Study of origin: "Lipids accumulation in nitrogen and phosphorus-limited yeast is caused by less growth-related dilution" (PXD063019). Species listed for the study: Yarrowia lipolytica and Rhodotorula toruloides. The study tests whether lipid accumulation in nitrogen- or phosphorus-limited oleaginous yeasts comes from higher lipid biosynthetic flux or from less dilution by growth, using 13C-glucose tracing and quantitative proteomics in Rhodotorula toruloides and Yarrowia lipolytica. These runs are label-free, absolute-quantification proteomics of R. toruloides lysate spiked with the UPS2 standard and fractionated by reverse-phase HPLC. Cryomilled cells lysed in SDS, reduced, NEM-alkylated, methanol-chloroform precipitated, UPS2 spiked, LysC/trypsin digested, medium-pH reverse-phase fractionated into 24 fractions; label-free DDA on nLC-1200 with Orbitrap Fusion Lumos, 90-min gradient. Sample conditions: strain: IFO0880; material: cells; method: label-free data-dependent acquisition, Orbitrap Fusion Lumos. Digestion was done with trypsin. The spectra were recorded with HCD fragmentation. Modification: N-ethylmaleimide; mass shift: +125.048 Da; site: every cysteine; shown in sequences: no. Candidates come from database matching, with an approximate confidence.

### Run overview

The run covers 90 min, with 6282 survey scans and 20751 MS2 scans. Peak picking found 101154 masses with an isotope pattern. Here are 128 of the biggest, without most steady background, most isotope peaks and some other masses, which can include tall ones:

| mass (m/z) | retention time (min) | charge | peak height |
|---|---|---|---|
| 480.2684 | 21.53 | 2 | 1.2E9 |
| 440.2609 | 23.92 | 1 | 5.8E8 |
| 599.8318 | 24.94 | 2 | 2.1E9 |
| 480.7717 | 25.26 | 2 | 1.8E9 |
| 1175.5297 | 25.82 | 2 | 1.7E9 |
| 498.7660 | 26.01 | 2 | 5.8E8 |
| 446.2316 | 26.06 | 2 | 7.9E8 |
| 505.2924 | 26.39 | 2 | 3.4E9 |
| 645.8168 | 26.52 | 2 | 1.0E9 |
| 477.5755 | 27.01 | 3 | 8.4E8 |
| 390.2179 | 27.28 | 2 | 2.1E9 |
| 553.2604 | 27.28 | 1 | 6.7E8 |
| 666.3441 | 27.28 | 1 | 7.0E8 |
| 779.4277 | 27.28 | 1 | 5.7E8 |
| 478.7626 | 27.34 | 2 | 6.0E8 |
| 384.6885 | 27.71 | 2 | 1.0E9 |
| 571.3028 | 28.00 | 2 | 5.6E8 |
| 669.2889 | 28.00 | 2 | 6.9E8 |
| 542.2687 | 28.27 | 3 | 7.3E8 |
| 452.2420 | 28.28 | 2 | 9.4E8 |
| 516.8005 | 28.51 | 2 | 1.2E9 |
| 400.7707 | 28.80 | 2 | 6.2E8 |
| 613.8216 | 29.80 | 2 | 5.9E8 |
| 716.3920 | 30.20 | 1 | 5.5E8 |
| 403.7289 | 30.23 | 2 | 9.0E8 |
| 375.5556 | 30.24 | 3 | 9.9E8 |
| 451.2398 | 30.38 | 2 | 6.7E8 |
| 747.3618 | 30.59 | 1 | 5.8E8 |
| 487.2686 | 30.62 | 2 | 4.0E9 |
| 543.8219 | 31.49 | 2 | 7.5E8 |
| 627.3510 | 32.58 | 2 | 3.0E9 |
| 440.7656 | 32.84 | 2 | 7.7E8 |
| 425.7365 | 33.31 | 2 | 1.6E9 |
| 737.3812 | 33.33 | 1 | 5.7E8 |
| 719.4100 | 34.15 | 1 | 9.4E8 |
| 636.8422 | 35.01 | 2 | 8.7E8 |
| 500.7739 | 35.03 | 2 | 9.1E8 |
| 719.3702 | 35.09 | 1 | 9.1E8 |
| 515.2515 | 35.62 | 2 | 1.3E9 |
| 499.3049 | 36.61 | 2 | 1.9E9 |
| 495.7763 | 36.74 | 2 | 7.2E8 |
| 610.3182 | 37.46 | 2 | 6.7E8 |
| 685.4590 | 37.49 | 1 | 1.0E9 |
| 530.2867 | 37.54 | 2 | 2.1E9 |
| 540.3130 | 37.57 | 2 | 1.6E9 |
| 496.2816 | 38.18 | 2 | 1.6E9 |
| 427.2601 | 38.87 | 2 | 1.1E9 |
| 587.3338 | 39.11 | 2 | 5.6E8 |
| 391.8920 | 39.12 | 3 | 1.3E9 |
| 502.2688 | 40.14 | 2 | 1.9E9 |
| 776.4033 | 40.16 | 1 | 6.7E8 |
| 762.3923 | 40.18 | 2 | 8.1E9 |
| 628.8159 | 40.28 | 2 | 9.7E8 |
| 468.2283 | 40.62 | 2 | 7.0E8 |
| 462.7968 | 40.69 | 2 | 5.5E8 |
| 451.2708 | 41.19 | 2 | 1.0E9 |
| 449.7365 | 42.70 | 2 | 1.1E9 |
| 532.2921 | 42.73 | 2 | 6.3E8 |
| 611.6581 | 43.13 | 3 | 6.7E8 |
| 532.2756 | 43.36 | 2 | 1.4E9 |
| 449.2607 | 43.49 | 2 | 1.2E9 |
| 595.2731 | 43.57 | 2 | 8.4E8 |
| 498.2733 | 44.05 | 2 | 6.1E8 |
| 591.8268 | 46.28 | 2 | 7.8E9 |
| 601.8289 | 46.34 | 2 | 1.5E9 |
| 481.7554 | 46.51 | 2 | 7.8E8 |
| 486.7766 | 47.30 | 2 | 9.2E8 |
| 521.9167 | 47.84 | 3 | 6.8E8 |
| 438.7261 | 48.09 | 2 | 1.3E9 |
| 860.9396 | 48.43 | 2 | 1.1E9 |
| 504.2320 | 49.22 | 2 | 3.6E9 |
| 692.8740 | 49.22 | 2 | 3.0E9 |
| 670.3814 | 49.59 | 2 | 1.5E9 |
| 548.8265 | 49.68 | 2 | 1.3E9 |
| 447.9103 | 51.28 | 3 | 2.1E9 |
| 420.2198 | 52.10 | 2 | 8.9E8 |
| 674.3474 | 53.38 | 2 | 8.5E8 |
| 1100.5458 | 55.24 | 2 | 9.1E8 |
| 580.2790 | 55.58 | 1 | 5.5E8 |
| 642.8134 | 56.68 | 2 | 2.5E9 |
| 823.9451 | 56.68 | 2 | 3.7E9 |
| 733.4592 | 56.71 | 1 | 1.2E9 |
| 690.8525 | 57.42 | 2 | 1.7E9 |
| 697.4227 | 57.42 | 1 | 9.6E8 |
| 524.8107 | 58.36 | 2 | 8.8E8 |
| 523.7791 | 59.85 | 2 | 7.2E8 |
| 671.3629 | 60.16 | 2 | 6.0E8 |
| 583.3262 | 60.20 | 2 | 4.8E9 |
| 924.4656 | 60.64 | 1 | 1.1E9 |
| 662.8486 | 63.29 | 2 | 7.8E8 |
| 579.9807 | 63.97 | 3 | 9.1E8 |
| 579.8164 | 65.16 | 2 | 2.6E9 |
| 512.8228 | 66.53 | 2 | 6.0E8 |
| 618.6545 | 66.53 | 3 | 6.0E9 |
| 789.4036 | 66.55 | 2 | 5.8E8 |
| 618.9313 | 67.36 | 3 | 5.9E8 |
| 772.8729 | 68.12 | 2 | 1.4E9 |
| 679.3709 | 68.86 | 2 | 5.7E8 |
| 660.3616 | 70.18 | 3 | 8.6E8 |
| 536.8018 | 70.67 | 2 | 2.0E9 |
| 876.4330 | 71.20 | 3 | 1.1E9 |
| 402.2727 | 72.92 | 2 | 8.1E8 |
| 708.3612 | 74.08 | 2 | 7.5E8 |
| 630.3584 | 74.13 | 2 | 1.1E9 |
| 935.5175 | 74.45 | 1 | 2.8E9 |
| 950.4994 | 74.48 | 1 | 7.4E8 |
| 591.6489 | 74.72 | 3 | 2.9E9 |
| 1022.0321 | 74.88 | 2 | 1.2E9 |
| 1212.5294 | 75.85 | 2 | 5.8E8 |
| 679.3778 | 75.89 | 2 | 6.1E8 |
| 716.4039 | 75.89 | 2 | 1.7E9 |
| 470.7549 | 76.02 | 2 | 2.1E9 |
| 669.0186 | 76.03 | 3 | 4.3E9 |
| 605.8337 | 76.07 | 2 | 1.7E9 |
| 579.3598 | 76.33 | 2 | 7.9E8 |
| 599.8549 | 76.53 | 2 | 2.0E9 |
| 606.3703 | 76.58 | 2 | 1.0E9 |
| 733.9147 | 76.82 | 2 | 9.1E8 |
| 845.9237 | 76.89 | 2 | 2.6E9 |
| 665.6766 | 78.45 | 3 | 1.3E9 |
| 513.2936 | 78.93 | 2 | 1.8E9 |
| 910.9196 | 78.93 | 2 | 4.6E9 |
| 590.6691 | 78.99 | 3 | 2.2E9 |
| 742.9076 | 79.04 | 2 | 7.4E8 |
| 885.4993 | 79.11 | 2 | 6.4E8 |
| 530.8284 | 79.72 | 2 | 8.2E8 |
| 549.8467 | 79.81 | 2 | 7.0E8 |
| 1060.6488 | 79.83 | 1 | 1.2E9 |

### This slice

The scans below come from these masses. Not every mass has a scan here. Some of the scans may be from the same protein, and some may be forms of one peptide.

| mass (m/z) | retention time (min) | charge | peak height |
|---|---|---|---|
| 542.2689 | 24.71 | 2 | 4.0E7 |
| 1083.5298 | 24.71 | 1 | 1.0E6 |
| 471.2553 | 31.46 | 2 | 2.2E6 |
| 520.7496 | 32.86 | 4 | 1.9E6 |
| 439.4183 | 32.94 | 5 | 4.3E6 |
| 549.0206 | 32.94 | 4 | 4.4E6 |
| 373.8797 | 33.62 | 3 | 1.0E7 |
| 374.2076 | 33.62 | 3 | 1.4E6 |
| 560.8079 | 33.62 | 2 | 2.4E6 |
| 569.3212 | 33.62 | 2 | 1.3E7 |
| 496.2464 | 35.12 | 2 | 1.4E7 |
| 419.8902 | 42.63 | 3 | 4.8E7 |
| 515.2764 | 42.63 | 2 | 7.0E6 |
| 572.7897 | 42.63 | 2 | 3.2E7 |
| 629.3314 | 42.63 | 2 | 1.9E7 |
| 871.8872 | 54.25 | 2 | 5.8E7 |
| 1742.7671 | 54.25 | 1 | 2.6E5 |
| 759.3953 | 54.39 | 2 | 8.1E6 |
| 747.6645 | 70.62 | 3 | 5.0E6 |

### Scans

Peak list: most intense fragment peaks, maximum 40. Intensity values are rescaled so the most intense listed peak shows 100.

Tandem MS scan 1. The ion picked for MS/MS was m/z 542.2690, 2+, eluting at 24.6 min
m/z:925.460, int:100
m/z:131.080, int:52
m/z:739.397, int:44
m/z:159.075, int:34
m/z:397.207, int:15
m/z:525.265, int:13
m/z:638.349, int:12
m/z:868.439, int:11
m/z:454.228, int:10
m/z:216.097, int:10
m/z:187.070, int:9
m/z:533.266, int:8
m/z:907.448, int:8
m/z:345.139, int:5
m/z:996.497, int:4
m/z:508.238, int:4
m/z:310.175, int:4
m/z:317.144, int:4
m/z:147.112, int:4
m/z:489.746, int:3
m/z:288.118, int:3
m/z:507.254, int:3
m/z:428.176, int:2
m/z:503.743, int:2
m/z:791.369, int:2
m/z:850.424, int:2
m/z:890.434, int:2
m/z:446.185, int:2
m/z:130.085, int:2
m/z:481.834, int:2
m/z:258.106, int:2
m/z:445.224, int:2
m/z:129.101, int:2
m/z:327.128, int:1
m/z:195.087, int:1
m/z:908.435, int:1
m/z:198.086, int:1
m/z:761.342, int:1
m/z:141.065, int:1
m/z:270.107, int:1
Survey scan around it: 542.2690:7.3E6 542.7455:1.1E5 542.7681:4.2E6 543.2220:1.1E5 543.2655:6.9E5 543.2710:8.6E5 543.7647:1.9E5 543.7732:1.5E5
Proposed peptides: {"SAGETIQSYK": 0.99}
From: Monopolin complex subunit Csm1/Pcs1 C-terminal domain-containing protein (AAT19DRAFT_15743, A0A2T0A4T9)
Peak labels:
* 147.112 = y1
* 310.175 = y2
* 397.207 = y3
* 525.265 = y4
* 638.349 = y5
* 739.397 = y6
* 868.439 = y7
* 925.460 = y8
* 996.497 = y9
* 159.075 = b2
* 216.097 = b3
* 345.139 = b4
* 446.185 = b5
* 129.101 = y1-H2O
* 130.085 = y1-NH3
* 507.254 = y4-H2O
* 508.238 = y4-NH3
* 850.424 = y7-H2O
* 907.448 = y8-H2O
* 908.435 = y8-NH3
* 454.228 = y8-H2O++
* 489.746 = y9-H2O++
* 141.065 = b2-H2O
* 198.086 = b3-H2O
* 327.128 = b4-H2O
* 428.176 = b5-H2O
* 131.080 = a2
* 317.144 = a4
* 533.266 = p-H2O++
* 187.070 = int. GE
* 258.106 = int. AGE
* 270.107 = int. GET-H2O
* 288.118 = int. GET

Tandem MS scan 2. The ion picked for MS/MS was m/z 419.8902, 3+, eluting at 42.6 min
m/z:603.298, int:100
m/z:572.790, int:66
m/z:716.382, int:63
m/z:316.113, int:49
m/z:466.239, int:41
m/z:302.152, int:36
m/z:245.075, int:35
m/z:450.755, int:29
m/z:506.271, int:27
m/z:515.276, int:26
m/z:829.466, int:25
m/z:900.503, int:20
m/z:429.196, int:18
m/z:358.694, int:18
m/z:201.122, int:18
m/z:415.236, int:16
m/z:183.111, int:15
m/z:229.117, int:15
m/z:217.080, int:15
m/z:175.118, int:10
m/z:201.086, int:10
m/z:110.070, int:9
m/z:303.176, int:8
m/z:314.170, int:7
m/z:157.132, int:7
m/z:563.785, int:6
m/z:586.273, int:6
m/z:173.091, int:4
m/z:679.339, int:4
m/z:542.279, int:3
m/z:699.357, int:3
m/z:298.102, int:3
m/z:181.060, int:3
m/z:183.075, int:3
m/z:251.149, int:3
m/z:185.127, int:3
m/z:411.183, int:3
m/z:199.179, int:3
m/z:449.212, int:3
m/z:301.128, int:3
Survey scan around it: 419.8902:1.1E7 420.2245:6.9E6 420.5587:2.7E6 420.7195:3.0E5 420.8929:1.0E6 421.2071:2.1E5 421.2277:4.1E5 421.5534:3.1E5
Proposed peptides: {"LDEALIHYQR": 0.99}
From: BY PROTMAP: gi|342319741|gb|EGU11688.1| Proteophosphoglycan ppg4 [Rhodotorula glutinis ATCC 204091] (FGENESH: predicted gene_6.438, A0A0K3CGH8)
Peak labels:
* 175.118 = y1
* 303.176 = y2
* 466.239 = y3
* 603.298 = y4
* 302.152 = y4++
* 716.382 = y5
* 358.694 = y5++
* 829.466 = y6
* 415.236 = y6++
* 900.503 = y7
* 450.755 = y7++
* 515.276 = y8++
* 572.790 = y9++
* 229.117 = b2
* 429.196 = b4
* 542.279 = b5
* 449.212 = y3-NH3
* 586.273 = y4-NH3
* 699.357 = y5-NH3
* 506.271 = y8-H2O++
* 563.785 = y9-H2O++
* 411.183 = b4-H2O
* 201.122 = a2
* 157.132 = int. AL-CO
* 173.091 = int. EA-CO
* 183.075 = int. EA-H2O
* 185.127 = int. AL
* 201.086 = int. EA
* 217.080 = int. DE-CO
* 245.075 = int. DE
* 251.149 = int. IH
* 298.102 = int. DEA-H2O
* 301.128 = int. HY
* 314.170 = int. EAL
* 316.113 = int. DEA
* 110.070 = immonium H

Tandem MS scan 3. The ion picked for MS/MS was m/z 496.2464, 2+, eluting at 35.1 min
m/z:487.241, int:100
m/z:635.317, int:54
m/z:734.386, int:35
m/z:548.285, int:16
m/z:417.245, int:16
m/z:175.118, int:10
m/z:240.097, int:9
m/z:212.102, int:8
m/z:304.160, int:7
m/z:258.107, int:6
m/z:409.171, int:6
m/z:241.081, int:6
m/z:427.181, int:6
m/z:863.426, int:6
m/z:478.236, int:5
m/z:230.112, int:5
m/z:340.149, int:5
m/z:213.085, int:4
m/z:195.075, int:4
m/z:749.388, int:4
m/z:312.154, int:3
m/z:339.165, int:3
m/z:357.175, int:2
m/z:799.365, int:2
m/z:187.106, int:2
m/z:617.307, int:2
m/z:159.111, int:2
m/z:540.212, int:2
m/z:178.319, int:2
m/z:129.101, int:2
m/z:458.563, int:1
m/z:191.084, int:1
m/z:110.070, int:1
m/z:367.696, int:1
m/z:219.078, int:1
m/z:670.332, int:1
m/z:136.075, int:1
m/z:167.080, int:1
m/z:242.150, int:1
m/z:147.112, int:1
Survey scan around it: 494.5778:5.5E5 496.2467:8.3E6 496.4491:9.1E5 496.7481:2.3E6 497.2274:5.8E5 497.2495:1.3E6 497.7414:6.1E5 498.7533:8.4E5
Proposed peptides: {"QEVSMLER": 0.99}
From: BY PROTMAP: gi|342320215|gb|EGU12157.1| Proteophosphoglycan 5 [Rhodotorula glutinis ATCC 204091] (FGENESH: predicted gene_11.172, A0A0K3CMY0)
Peak labels:
* 175.118 = y1
* 304.160 = y2
* 417.245 = y3
* 548.285 = y4
* 635.317 = y5
* 734.386 = y6
* 367.696 = y6++
* 863.426 = y7
* 258.107 = b2
* 357.175 = b3
* 617.307 = y5-H2O
* 240.097 = b2-H2O
* 241.081 = b2-NH3
* 339.165 = b3-H2O
* 340.149 = b3-NH3
* 427.181 = b4-NH3
* 799.365 = b7-H2O
* 230.112 = a2
* 487.241 = p-H2O++
* 159.111 = int. VS-CO
* 187.106 = int. VS
* 191.084 = int. SM-CO
* 219.078 = int. SM

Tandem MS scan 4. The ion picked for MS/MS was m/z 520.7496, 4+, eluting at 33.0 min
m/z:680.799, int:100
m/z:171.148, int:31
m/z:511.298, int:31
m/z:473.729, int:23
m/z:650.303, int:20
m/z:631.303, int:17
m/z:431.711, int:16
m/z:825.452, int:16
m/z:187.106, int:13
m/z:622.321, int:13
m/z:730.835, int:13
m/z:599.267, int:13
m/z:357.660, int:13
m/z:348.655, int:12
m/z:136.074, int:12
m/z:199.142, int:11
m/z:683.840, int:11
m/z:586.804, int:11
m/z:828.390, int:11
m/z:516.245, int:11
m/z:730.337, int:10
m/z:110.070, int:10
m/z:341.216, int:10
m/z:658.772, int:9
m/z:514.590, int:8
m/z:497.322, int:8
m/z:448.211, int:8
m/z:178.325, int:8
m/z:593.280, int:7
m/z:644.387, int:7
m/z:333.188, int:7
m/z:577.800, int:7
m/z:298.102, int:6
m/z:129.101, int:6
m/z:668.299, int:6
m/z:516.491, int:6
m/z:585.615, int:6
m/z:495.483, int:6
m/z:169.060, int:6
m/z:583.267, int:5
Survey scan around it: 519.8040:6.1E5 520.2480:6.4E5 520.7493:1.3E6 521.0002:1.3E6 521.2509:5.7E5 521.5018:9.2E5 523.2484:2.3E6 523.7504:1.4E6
Proposed peptides: {"TSHVNELNSLRDEHDTGR": 0.99}
From: BY PROTMAP: gi|342320215|gb|EGU12157.1| Proteophosphoglycan 5 [Rhodotorula glutinis ATCC 204091] (FGENESH: predicted gene_11.172, A0A0K3CMY0)
Peak labels:
* 333.188 = y3
* 448.211 = y4
* 357.660 = y6++
* 593.280 = y10++
* 650.303 = y11++
* 514.590 = y13+++
* 828.390 = y14++
* 585.615 = y15+++
* 631.303 = y16+++
* 473.729 = y16++++
* 495.483 = y17++++
* 668.299 = b6
* 683.840 = b12++
* 583.267 = b15+++
* 348.655 = y6-H2O++
* 516.245 = p-H2O++++
* 516.491 = p-NH3++++
* 110.070 = immonium H

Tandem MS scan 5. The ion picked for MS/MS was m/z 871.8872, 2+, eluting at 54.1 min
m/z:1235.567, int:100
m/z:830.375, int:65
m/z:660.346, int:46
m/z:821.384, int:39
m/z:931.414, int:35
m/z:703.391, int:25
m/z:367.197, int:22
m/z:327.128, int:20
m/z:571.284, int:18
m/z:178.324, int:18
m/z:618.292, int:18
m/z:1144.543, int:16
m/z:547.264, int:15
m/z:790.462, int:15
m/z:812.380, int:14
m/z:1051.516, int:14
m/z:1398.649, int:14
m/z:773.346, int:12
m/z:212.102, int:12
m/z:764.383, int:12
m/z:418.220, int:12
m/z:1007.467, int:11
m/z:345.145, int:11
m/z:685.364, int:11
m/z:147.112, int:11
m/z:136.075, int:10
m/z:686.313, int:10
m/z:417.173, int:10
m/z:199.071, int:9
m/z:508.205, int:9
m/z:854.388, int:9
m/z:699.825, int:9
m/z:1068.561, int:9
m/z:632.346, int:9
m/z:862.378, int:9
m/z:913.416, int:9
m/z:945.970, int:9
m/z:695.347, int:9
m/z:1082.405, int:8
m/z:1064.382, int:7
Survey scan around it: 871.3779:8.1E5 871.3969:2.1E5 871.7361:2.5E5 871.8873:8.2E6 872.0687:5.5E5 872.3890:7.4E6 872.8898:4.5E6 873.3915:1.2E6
Proposed peptides: {"DTQYPMGWTSENVSK": 0.90}
From: RHTO0S03e06018g1_1 (RHTO0S_03e06018g, A0A061AKV2)
Peak labels:
* 147.112 = y1
* 764.383 = y7
* 1007.467 = y9
* 1235.567 = y11
* 618.292 = y11++
* 1398.649 = y12
* 699.825 = y12++
* 345.145 = b3
* 508.205 = b4
* 199.071 = b2-H2O
* 327.128 = b3-H2O
* 136.075 = immonium Y

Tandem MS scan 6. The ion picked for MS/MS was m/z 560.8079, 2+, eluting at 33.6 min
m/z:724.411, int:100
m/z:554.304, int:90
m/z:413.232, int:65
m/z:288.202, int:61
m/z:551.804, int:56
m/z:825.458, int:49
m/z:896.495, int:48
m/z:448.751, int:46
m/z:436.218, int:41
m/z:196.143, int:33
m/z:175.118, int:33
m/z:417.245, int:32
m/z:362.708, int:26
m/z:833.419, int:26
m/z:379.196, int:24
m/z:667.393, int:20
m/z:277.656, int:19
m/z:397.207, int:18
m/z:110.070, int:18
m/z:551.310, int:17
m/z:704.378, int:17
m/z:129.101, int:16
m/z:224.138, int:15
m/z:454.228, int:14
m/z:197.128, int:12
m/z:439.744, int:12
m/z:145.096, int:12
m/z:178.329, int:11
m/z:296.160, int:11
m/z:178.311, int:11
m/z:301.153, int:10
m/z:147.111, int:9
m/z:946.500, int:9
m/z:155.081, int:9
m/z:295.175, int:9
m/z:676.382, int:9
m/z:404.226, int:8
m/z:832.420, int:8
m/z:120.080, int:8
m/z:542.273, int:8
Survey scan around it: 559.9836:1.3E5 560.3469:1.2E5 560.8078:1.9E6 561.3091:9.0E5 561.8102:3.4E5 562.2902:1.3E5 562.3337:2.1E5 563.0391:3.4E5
Proposed peptides: {"[Gln->pyro-Glu]-QIATGLHEIR": 0.99}
From: RHTO0S03e06018g1_1 (RHTO0S_03e06018g, A0A061AKV2)
Peak labels:
* 175.118 = y1
* 288.202 = y2
* 417.245 = y3
* 554.304 = y4
* 667.393 = y5
* 724.411 = y6
* 362.708 = y6++
* 825.458 = y7
* 413.232 = y7++
* 896.495 = y8
* 448.751 = y8++
* 296.160 = b3
* 397.207 = b4
* 454.228 = b5
* 704.378 = b7
* 833.419 = b8
* 946.500 = b9
* 404.226 = y7-H2O++
* 439.744 = y8-H2O++
* 379.196 = b4-H2O
* 436.218 = b5-H2O
* 197.128 = a2
* 676.382 = a7
* 551.804 = p-H2O++
* 110.070 = immonium H

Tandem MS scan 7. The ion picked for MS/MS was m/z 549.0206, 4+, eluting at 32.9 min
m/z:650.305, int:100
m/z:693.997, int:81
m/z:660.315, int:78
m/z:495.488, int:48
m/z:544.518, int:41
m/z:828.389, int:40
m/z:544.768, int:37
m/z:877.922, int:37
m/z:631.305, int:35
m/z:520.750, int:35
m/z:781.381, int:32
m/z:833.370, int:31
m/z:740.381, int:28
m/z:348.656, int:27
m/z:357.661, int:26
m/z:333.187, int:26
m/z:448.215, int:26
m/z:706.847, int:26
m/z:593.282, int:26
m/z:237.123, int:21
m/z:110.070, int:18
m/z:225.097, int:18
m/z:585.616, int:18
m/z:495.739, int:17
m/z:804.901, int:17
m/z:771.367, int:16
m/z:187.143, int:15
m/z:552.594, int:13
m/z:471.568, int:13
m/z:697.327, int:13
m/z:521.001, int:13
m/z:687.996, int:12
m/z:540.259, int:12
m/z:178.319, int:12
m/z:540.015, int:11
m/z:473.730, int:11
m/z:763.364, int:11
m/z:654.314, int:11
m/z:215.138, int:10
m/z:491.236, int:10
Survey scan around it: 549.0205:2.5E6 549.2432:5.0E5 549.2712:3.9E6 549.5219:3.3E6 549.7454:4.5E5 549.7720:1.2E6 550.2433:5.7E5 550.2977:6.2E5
Relative to scan 4, this peptide measures about 113.08 Da heavier. Shared peaks include scan 4's y6++, y10++, y11++, y14++, y15+++, y16+++, y16++++ and y17++++. Shifted by that mass, divided by the ion's charge: scan 4's b6 to 781.381 (b7 here), b12++ to 740.381 (b13++ here).
Proposed peptides: {"LTSHVNELNSLRDEHDTGR": 0.99}
From: BY PROTMAP: gi|342320215|gb|EGU12157.1| Proteophosphoglycan 5 [Rhodotorula glutinis ATCC 204091] (FGENESH: predicted gene_11.172, A0A0K3CMY0)
Peak labels:
* 333.187 = y3
* 448.215 = y4
* 357.661 = y6++
* 593.282 = y10++
* 650.305 = y11++
* 706.847 = y12++
* 471.568 = y12+++
* 771.367 = y13++
* 828.389 = y14++
* 552.594 = y14+++
* 877.922 = y15++
* 585.616 = y15+++
* 631.305 = y16+++
* 473.730 = y16++++
* 660.315 = y17+++
* 495.488 = y17++++
* 693.997 = y18+++
* 520.750 = y18++++
* 215.138 = b2
* 781.381 = b7
* 740.381 = b13++
* 804.901 = b14++
* 348.656 = y6-H2O++
* 187.143 = a2
* 544.518 = p-H2O++++
* 544.768 = p-NH3++++
* 225.097 = int. SH
* 110.070 = immonium H
* 495.739 = y17++++ isotope
* 521.001 = y18++++ isotope

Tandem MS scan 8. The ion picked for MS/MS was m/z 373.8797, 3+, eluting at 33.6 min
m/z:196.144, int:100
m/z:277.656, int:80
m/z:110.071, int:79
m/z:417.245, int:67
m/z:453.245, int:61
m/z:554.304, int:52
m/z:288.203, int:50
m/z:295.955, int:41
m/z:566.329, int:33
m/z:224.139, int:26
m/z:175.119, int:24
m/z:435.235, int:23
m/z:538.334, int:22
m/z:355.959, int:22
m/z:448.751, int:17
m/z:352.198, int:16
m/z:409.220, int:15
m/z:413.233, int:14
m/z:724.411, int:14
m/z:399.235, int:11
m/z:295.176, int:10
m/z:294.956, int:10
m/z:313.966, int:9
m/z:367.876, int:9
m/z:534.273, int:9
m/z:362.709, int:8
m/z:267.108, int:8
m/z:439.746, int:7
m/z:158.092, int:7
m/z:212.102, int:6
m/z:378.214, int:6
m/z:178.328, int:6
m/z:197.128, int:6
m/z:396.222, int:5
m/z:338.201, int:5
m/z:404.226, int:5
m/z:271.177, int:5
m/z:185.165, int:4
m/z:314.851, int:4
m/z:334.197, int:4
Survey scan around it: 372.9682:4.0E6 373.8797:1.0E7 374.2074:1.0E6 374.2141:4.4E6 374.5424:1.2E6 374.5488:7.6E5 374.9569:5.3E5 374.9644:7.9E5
Proposed peptides: no confident match

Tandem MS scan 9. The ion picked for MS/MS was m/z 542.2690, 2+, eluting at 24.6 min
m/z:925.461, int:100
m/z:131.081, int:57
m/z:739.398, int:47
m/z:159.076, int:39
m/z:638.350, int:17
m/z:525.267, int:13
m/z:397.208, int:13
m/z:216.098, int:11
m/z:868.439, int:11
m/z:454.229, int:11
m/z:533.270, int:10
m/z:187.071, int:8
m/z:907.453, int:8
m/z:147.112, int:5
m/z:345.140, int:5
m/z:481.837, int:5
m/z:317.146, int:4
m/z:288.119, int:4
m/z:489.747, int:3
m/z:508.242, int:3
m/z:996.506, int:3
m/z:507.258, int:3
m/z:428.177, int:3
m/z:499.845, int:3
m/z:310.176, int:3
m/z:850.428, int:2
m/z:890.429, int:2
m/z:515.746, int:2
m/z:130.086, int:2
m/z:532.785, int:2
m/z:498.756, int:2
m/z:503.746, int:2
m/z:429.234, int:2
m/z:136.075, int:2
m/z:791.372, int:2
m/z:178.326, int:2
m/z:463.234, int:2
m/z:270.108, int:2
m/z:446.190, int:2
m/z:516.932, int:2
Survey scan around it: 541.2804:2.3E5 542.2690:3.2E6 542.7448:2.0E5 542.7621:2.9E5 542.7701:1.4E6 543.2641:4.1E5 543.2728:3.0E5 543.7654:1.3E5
Same precursor as scan 1 and at about the same time. Recurring here: that scan's y2, y3, y4, y5, y6, y7, y8 and y9.
Proposed peptides: {"SAGETIQSYK": 0.99}
From: Monopolin complex subunit Csm1/Pcs1 C-terminal domain-containing protein (AAT19DRAFT_15743, A0A2T0A4T9)
Peak labels:
* 147.112 = y1
* 310.176 = y2
* 397.208 = y3
* 525.267 = y4
* 638.350 = y5
* 739.398 = y6
* 868.439 = y7
* 925.461 = y8
* 463.234 = y8++
* 996.506 = y9
* 498.756 = y9++
* 159.076 = b2
* 216.098 = b3
* 345.140 = b4
* 446.190 = b5
* 130.086 = y1-NH3
* 507.258 = y4-H2O
* 508.242 = y4-NH3
* 850.428 = y7-H2O
* 907.453 = y8-H2O
* 454.229 = y8-H2O++
* 489.747 = y9-H2O++
* 428.177 = b5-H2O
* 131.081 = a2
* 317.146 = a4
* 187.071 = int. GE
* 270.108 = int. GET-H2O
* 288.119 = int. GET
* 136.075 = immonium Y

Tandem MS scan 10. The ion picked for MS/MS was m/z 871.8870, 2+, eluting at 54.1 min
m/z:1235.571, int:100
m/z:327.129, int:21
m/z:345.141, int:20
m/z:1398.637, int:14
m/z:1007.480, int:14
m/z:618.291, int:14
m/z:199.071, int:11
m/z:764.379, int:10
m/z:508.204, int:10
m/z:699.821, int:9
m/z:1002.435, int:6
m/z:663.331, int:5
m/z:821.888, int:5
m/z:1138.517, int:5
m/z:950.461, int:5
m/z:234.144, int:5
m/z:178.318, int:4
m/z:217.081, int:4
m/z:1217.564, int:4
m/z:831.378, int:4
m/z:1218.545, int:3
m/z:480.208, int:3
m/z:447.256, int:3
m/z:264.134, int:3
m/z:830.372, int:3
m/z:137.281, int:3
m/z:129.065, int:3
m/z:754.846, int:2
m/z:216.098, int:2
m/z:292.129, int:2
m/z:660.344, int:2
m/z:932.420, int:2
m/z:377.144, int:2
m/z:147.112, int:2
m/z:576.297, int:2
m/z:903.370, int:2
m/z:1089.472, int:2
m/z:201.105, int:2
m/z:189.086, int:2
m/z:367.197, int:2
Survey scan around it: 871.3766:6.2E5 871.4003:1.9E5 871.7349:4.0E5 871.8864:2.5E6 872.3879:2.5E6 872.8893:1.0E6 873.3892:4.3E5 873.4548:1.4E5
The same precursor as scan 5 and at about the same time. Shared peaks include scan 5's b4, y1, y7, y9, y11, y11++, y12 and y12++.
Proposed peptides: {"DTQYPMGWTSENVSK": 0.99}
From: RHTO0S03e06018g1_1 (RHTO0S_03e06018g, A0A061AKV2)
Peak labels:
* 147.112 = y1
* 234.144 = y2
* 447.256 = y4
* 576.297 = y5
* 663.331 = y6
* 764.379 = y7
* 950.461 = y8
* 1007.480 = y9
* 1138.517 = y10
* 1235.571 = y11
* 618.291 = y11++
* 1398.637 = y12
* 699.821 = y12++
* 217.081 = b2
* 345.141 = b3
* 508.204 = b4
* 1217.564 = y11-H2O
* 1218.545 = y11-NH3
* 754.846 = y13-H2O++
* 199.071 = b2-H2O
* 327.129 = b3-H2O
* 189.086 = a2
* 480.208 = a4
* 264.134 = int. QY-CO
* 292.129 = int. QY

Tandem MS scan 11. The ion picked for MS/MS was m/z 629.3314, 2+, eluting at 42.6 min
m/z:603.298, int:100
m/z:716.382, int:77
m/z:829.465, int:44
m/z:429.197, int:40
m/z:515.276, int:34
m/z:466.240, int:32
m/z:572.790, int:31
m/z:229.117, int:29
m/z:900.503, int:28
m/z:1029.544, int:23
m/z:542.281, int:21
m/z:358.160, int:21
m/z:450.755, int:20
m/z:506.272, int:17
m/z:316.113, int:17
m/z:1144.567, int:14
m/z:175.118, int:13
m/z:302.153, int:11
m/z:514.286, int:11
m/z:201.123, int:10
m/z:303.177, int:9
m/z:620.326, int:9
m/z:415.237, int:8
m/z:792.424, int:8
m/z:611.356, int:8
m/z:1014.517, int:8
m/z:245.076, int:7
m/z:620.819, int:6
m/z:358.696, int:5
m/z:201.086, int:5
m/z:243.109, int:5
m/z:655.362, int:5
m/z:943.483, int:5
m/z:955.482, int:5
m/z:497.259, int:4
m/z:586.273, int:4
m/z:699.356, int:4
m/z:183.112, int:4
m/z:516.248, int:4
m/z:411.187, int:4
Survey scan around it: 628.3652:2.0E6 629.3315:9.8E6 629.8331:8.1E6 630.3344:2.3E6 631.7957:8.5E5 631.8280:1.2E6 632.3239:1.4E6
Same neutral mass as scan 2, at another charge and at about the same time. Recurring here: that scan's y5, y5++, y6, y6++, y7, y7++, y8++ and y9++.
Proposed peptides: {"LDEALIHYQR": 0.99}
From: BY PROTMAP: gi|342319741|gb|EGU11688.1| Proteophosphoglycan ppg4 [Rhodotorula glutinis ATCC 204091] (FGENESH: predicted gene_6.438, A0A0K3CGH8)
Peak labels:
* 175.118 = y1
* 303.177 = y2
* 466.240 = y3
* 603.298 = y4
* 716.382 = y5
* 358.696 = y5++
* 829.465 = y6
* 415.237 = y6++
* 900.503 = y7
* 450.755 = y7++
* 1029.544 = y8
* 515.276 = y8++
* 1144.567 = y9
* 572.790 = y9++
* 229.117 = b2
* 358.160 = b3
* 429.197 = b4
* 542.281 = b5
* 655.362 = b6
* 792.424 = b7
* 955.482 = b8
* 586.273 = y4-NH3
* 699.356 = y5-NH3
* 506.272 = y8-H2O++
* 411.187 = b4-H2O
* 201.123 = a2
* 514.286 = a5
* 620.326 = p-H2O++
* 620.819 = p-NH3++
* 201.086 = int. EA
* 245.076 = int. DE
* 316.113 = int. DEA

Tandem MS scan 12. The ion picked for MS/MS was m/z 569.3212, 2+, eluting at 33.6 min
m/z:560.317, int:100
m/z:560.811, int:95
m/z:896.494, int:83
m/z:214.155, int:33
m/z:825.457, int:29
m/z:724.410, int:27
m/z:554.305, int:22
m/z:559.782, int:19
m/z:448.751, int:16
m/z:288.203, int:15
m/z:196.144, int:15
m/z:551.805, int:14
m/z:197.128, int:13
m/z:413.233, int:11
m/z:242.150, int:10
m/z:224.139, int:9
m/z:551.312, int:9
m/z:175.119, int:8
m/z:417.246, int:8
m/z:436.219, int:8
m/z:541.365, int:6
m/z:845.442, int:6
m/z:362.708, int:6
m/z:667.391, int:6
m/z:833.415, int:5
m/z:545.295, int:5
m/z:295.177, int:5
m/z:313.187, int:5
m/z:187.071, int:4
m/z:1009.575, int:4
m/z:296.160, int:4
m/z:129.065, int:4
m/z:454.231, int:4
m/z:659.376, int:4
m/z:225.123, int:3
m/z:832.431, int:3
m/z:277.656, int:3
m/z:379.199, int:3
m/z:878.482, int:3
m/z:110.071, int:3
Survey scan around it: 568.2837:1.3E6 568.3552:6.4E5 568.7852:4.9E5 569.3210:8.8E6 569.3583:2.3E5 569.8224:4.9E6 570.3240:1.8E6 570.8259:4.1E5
Compared with scan 6, the neutral mass is about 17.03 Da heavier. Shared peaks include that scan's y4, y5, y6, y6++, y7, y7++, y8 and y8++. Moved by the same mass: scan 6's b3 to 313.187.
Proposed peptides: {"QIATGLHEIR": 0.99}
From: RHTO0S03e06018g1_1 (RHTO0S_03e06018g, A0A061AKV2)
Peak labels:
* 175.119 = y1
* 288.203 = y2
* 417.246 = y3
* 554.305 = y4
* 667.391 = y5
* 724.410 = y6
* 362.708 = y6++
* 825.457 = y7
* 413.233 = y7++
* 896.494 = y8
* 448.751 = y8++
* 1009.575 = y9
* 242.150 = b2
* 313.187 = b3
* 878.482 = y8-H2O
* 224.139 = b2-H2O
* 225.123 = b2-NH3
* 295.177 = b3-H2O
* 296.160 = b3-NH3
* 454.231 = b5-NH3
* 832.431 = b8-H2O
* 833.415 = b8-NH3
* 214.155 = a2
* 560.317 = p-H2O++
* 560.811 = p-NH3++
* 110.071 = immonium H

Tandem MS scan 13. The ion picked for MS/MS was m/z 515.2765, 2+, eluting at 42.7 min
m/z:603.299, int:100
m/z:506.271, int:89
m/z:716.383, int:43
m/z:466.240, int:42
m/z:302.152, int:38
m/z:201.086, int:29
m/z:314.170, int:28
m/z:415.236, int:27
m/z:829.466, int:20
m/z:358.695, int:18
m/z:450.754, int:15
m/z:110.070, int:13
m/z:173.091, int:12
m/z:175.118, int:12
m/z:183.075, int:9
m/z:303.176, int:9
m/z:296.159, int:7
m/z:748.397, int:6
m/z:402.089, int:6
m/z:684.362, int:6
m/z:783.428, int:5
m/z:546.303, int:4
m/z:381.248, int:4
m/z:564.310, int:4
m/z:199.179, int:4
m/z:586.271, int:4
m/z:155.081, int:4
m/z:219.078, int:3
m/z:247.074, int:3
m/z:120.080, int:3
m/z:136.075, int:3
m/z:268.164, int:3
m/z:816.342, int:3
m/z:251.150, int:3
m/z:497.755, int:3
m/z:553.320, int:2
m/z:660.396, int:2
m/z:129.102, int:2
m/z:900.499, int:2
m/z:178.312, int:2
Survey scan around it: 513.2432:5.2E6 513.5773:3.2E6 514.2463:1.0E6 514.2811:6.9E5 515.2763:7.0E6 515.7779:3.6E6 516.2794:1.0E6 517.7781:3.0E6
Against scan 11, the neutral mass is about 228.11 Da lighter. The two peak together, so the shorter may have broken off the longer in the ion source. Recurring here: that scan's y3, y4, y5, y5++, y6, y6++, y7 and y7++. Moved by the same mass: that scan's b4 to 201.086 (b2 here), b5 to 314.170 (b3 here), b7 to 564.310 (b5 here).
Proposed peptides: {"EALIHYQR": 0.99}
From: BY PROTMAP: gi|342319741|gb|EGU11688.1| Proteophosphoglycan ppg4 [Rhodotorula glutinis ATCC 204091] (FGENESH: predicted gene_6.438, A0A0K3CGH8)
Peak labels:
* 175.118 = y1
* 303.176 = y2
* 466.240 = y3
* 603.299 = y4
* 302.152 = y4++
* 716.383 = y5
* 358.695 = y5++
* 829.466 = y6
* 415.236 = y6++
* 900.499 = y7
* 450.754 = y7++
* 201.086 = b2
* 314.170 = b3
* 564.310 = b5
* 586.271 = y4-NH3
* 183.075 = b2-H2O
* 296.159 = b3-H2O
* 546.303 = b5-H2O
* 173.091 = a2
* 506.271 = p-H2O++
* 251.150 = int. IH
* 110.070 = immonium H
* 136.075 = immonium Y

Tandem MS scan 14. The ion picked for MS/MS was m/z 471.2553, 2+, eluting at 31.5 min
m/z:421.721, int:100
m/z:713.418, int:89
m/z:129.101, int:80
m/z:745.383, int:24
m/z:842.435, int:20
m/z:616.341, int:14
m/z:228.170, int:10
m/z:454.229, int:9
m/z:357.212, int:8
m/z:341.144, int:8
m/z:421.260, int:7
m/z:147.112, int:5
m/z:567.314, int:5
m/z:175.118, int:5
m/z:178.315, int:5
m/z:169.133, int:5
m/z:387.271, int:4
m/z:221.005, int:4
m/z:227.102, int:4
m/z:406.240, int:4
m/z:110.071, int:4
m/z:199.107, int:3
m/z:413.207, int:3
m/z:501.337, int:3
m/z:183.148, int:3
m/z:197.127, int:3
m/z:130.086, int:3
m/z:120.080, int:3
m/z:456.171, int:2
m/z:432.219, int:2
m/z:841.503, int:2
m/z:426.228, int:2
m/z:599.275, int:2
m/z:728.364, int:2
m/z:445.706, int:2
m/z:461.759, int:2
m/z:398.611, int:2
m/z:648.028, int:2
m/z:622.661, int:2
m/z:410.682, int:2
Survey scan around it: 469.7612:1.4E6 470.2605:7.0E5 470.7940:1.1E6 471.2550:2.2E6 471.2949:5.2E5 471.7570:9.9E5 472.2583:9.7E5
Proposed peptides: {"VPENDLVR": 0.95}
From: BY PROTMAP: gi|342319741|gb|EGU11688.1| Proteophosphoglycan ppg4 [Rhodotorula glutinis ATCC 204091] (FGENESH: predicted gene_6.438, A0A0K3CGH8)
Peak labels:
* 175.118 = y1
* 387.271 = y3
* 616.341 = y5
* 745.383 = y6
* 842.435 = y7
* 421.721 = y7++
* 197.127 = b2
* 413.207 = y7-NH3++
* 169.133 = a2
* 341.144 = int. PEN
* 456.171 = int. PEND

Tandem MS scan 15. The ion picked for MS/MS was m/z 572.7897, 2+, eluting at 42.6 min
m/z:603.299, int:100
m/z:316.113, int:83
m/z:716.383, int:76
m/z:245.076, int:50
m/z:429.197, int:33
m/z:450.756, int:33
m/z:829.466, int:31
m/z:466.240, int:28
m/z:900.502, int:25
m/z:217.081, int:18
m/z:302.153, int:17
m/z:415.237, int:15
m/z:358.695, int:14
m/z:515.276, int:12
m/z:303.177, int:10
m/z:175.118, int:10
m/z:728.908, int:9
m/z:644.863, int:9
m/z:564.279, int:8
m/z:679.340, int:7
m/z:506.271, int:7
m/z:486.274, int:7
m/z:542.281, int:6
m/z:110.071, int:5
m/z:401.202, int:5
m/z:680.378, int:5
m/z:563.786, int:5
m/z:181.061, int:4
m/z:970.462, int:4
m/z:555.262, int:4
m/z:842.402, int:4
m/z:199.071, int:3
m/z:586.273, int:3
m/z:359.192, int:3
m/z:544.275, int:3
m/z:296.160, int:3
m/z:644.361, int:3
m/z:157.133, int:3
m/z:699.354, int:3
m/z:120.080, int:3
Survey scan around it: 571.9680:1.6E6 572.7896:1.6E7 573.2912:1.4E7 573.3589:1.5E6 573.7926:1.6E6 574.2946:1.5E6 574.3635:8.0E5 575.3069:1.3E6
Compared with scan 11, the neutral mass is about 113.08 Da lighter. The two peak together, so the shorter may have broken off the longer in the ion source. The peaks in common include scan 11's y4, y5, y5++, y6, y6++, y7, y7++ and y8++. Moved by the same mass: that scan's b3 to 245.076 (b2 here), b4 to 316.113 (b3 here), b5 to 429.197 (b4 here), b6 to 542.281 (b5 here), b7 to 679.340 (b6 here).
Proposed peptides: {"DEALIHYQR": 0.99}
From: BY PROTMAP: gi|342319741|gb|EGU11688.1| Proteophosphoglycan ppg4 [Rhodotorula glutinis ATCC 204091] (FGENESH: predicted gene_6.438, A0A0K3CGH8)
Peak labels:
* 175.118 = y1
* 303.177 = y2
* 466.240 = y3
* 603.299 = y4
* 302.153 = y4++
* 716.383 = y5
* 358.695 = y5++
* 829.466 = y6
* 415.237 = y6++
* 900.502 = y7
* 450.756 = y7++
* 515.276 = y8++
* 245.076 = b2
* 316.113 = b3
* 429.197 = b4
* 542.281 = b5
* 679.340 = b6
* 842.402 = b7
* 970.462 = b8
* 586.273 = y4-NH3
* 699.354 = y5-NH3
* 506.271 = y8-H2O++
* 217.081 = a2
* 401.202 = a4
* 563.786 = p-H2O++
* 564.279 = p-NH3++
* 110.071 = immonium H

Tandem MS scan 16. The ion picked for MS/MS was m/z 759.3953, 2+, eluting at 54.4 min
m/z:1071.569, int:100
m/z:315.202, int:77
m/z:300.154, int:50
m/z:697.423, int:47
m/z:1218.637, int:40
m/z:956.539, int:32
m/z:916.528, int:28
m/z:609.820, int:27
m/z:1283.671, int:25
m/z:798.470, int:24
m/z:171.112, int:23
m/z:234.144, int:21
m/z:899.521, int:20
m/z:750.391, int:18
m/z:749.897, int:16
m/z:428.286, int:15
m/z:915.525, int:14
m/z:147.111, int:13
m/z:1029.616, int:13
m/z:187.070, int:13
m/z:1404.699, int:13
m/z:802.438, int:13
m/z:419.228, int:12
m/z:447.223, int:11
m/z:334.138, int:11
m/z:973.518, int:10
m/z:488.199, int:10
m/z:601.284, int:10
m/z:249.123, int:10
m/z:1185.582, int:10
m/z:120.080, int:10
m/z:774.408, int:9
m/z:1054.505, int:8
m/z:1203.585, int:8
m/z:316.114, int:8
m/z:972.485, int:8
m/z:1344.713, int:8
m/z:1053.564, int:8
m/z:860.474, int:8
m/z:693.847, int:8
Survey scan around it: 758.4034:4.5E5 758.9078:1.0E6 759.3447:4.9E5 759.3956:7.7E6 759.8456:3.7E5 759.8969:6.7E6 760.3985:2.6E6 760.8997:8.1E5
Proposed peptides: {"IGEFDGTTPTALPAK": 0.99}
From: BY PROTMAP: gi|342319741|gb|EGU11688.1| Proteophosphoglycan ppg4 [Rhodotorula glutinis ATCC 204091] (FGENESH: predicted gene_6.438, A0A0K3CGH8)
Peak labels:
* 147.111 = y1
* 315.202 = y3
* 428.286 = y4
* 697.423 = y7
* 798.470 = y8
* 899.521 = y9
* 956.539 = y10
* 1071.569 = y11
* 1218.637 = y12
* 609.820 = y12++
* 1404.699 = y14
* 171.112 = b2
* 300.154 = b3
* 447.223 = b4
* 1203.585 = b12
* 1053.564 = y11-H2O
* 693.847 = y14-H2O++
* 1185.582 = b12-H2O
* 419.228 = a4
* 750.391 = p-H2O++
* 187.070 = int. GE
* 334.138 = int. GEF
* 120.080 = immonium F

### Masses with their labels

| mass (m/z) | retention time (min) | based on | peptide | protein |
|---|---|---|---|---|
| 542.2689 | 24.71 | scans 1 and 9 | SAGETIQSYK | Monopolin complex subunit Csm1/Pcs1 C-terminal domain-containing protein (A0A2T0A4T9) |
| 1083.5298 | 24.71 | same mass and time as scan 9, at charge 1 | SAGETIQSYK | Monopolin complex subunit Csm1/Pcs1 C-terminal domain-containing protein (A0A2T0A4T9) |
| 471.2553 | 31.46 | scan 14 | VPENDLVR | BY PROTMAP: gi|342319741|gb|EGU11688.1| Proteophosphoglycan ppg4 [Rhodotorula glutinis ATCC 204091] (A0A0K3CGH8) |
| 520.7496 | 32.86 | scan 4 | TSHVNELNSLRDEHDTGR | BY PROTMAP: gi|342320215|gb|EGU12157.1| Proteophosphoglycan 5 [Rhodotorula glutinis ATCC 204091] (A0A0K3CMY0) |
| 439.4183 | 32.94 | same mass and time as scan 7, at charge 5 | LTSHVNELNSLRDEHDTGR | BY PROTMAP: gi|342320215|gb|EGU12157.1| Proteophosphoglycan 5 [Rhodotorula glutinis ATCC 204091] (A0A0K3CMY0) |
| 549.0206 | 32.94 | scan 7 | LTSHVNELNSLRDEHDTGR | BY PROTMAP: gi|342320215|gb|EGU12157.1| Proteophosphoglycan 5 [Rhodotorula glutinis ATCC 204091] (A0A0K3CMY0) |
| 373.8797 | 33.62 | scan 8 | unlabelled | - |
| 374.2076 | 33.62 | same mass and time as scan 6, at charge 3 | [Gln->pyro-Glu]-QIATGLHEIR | RHTO0S03e06018g1_1 (A0A061AKV2) |
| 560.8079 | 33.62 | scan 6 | [Gln->pyro-Glu]-QIATGLHEIR | RHTO0S03e06018g1_1 (A0A061AKV2) |
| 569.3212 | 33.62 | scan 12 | QIATGLHEIR | RHTO0S03e06018g1_1 (A0A061AKV2) |
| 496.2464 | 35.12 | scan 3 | QEVSMLER | BY PROTMAP: gi|342320215|gb|EGU12157.1| Proteophosphoglycan 5 [Rhodotorula glutinis ATCC 204091] (A0A0K3CMY0) |
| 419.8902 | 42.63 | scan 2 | LDEALIHYQR | BY PROTMAP: gi|342319741|gb|EGU11688.1| Proteophosphoglycan ppg4 [Rhodotorula glutinis ATCC 204091] (A0A0K3CGH8) |
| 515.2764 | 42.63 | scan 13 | EALIHYQR | BY PROTMAP: gi|342319741|gb|EGU11688.1| Proteophosphoglycan ppg4 [Rhodotorula glutinis ATCC 204091] (A0A0K3CGH8) |
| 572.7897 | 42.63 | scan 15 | DEALIHYQR | BY PROTMAP: gi|342319741|gb|EGU11688.1| Proteophosphoglycan ppg4 [Rhodotorula glutinis ATCC 204091] (A0A0K3CGH8) |
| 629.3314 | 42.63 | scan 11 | LDEALIHYQR | BY PROTMAP: gi|342319741|gb|EGU11688.1| Proteophosphoglycan ppg4 [Rhodotorula glutinis ATCC 204091] (A0A0K3CGH8) |
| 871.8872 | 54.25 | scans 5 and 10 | DTQYPMGWTSENVSK | RHTO0S03e06018g1_1 (A0A061AKV2) |
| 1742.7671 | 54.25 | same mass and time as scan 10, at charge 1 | DTQYPMGWTSENVSK | RHTO0S03e06018g1_1 (A0A061AKV2) |
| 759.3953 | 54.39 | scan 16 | IGEFDGTTPTALPAK | BY PROTMAP: gi|342319741|gb|EGU11688.1| Proteophosphoglycan ppg4 [Rhodotorula glutinis ATCC 204091] (A0A0K3CGH8) |
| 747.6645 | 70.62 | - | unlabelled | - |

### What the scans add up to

- Scans 2, 11, 13, 14, 15 and 16: 5 peptides of BY PROTMAP: gi|342319741|gb|EGU11688.1| Proteophosphoglycan ppg4 [Rhodotorula glutinis ATCC 204091] (FGENESH: predicted gene_6.438, A0A0K3CGH8). These scans cover residues 142-166 and 421-428 of its 548 residues.
- Scans 3, 4 and 7: 3 peptides of BY PROTMAP: gi|342320215|gb|EGU12157.1| Proteophosphoglycan 5 [Rhodotorula glutinis ATCC 204091] (FGENESH: predicted gene_11.172, A0A0K3CMY0). These scans cover residues 668-686 and 897-904 of its 1021 residues.
- Scans 5, 6, 10 and 12: 2 peptides of RHTO0S03e06018g1_1 (RHTO0S_03e06018g, A0A061AKV2). These scans cover residues 165-179 and 385-394 of its 420 residues.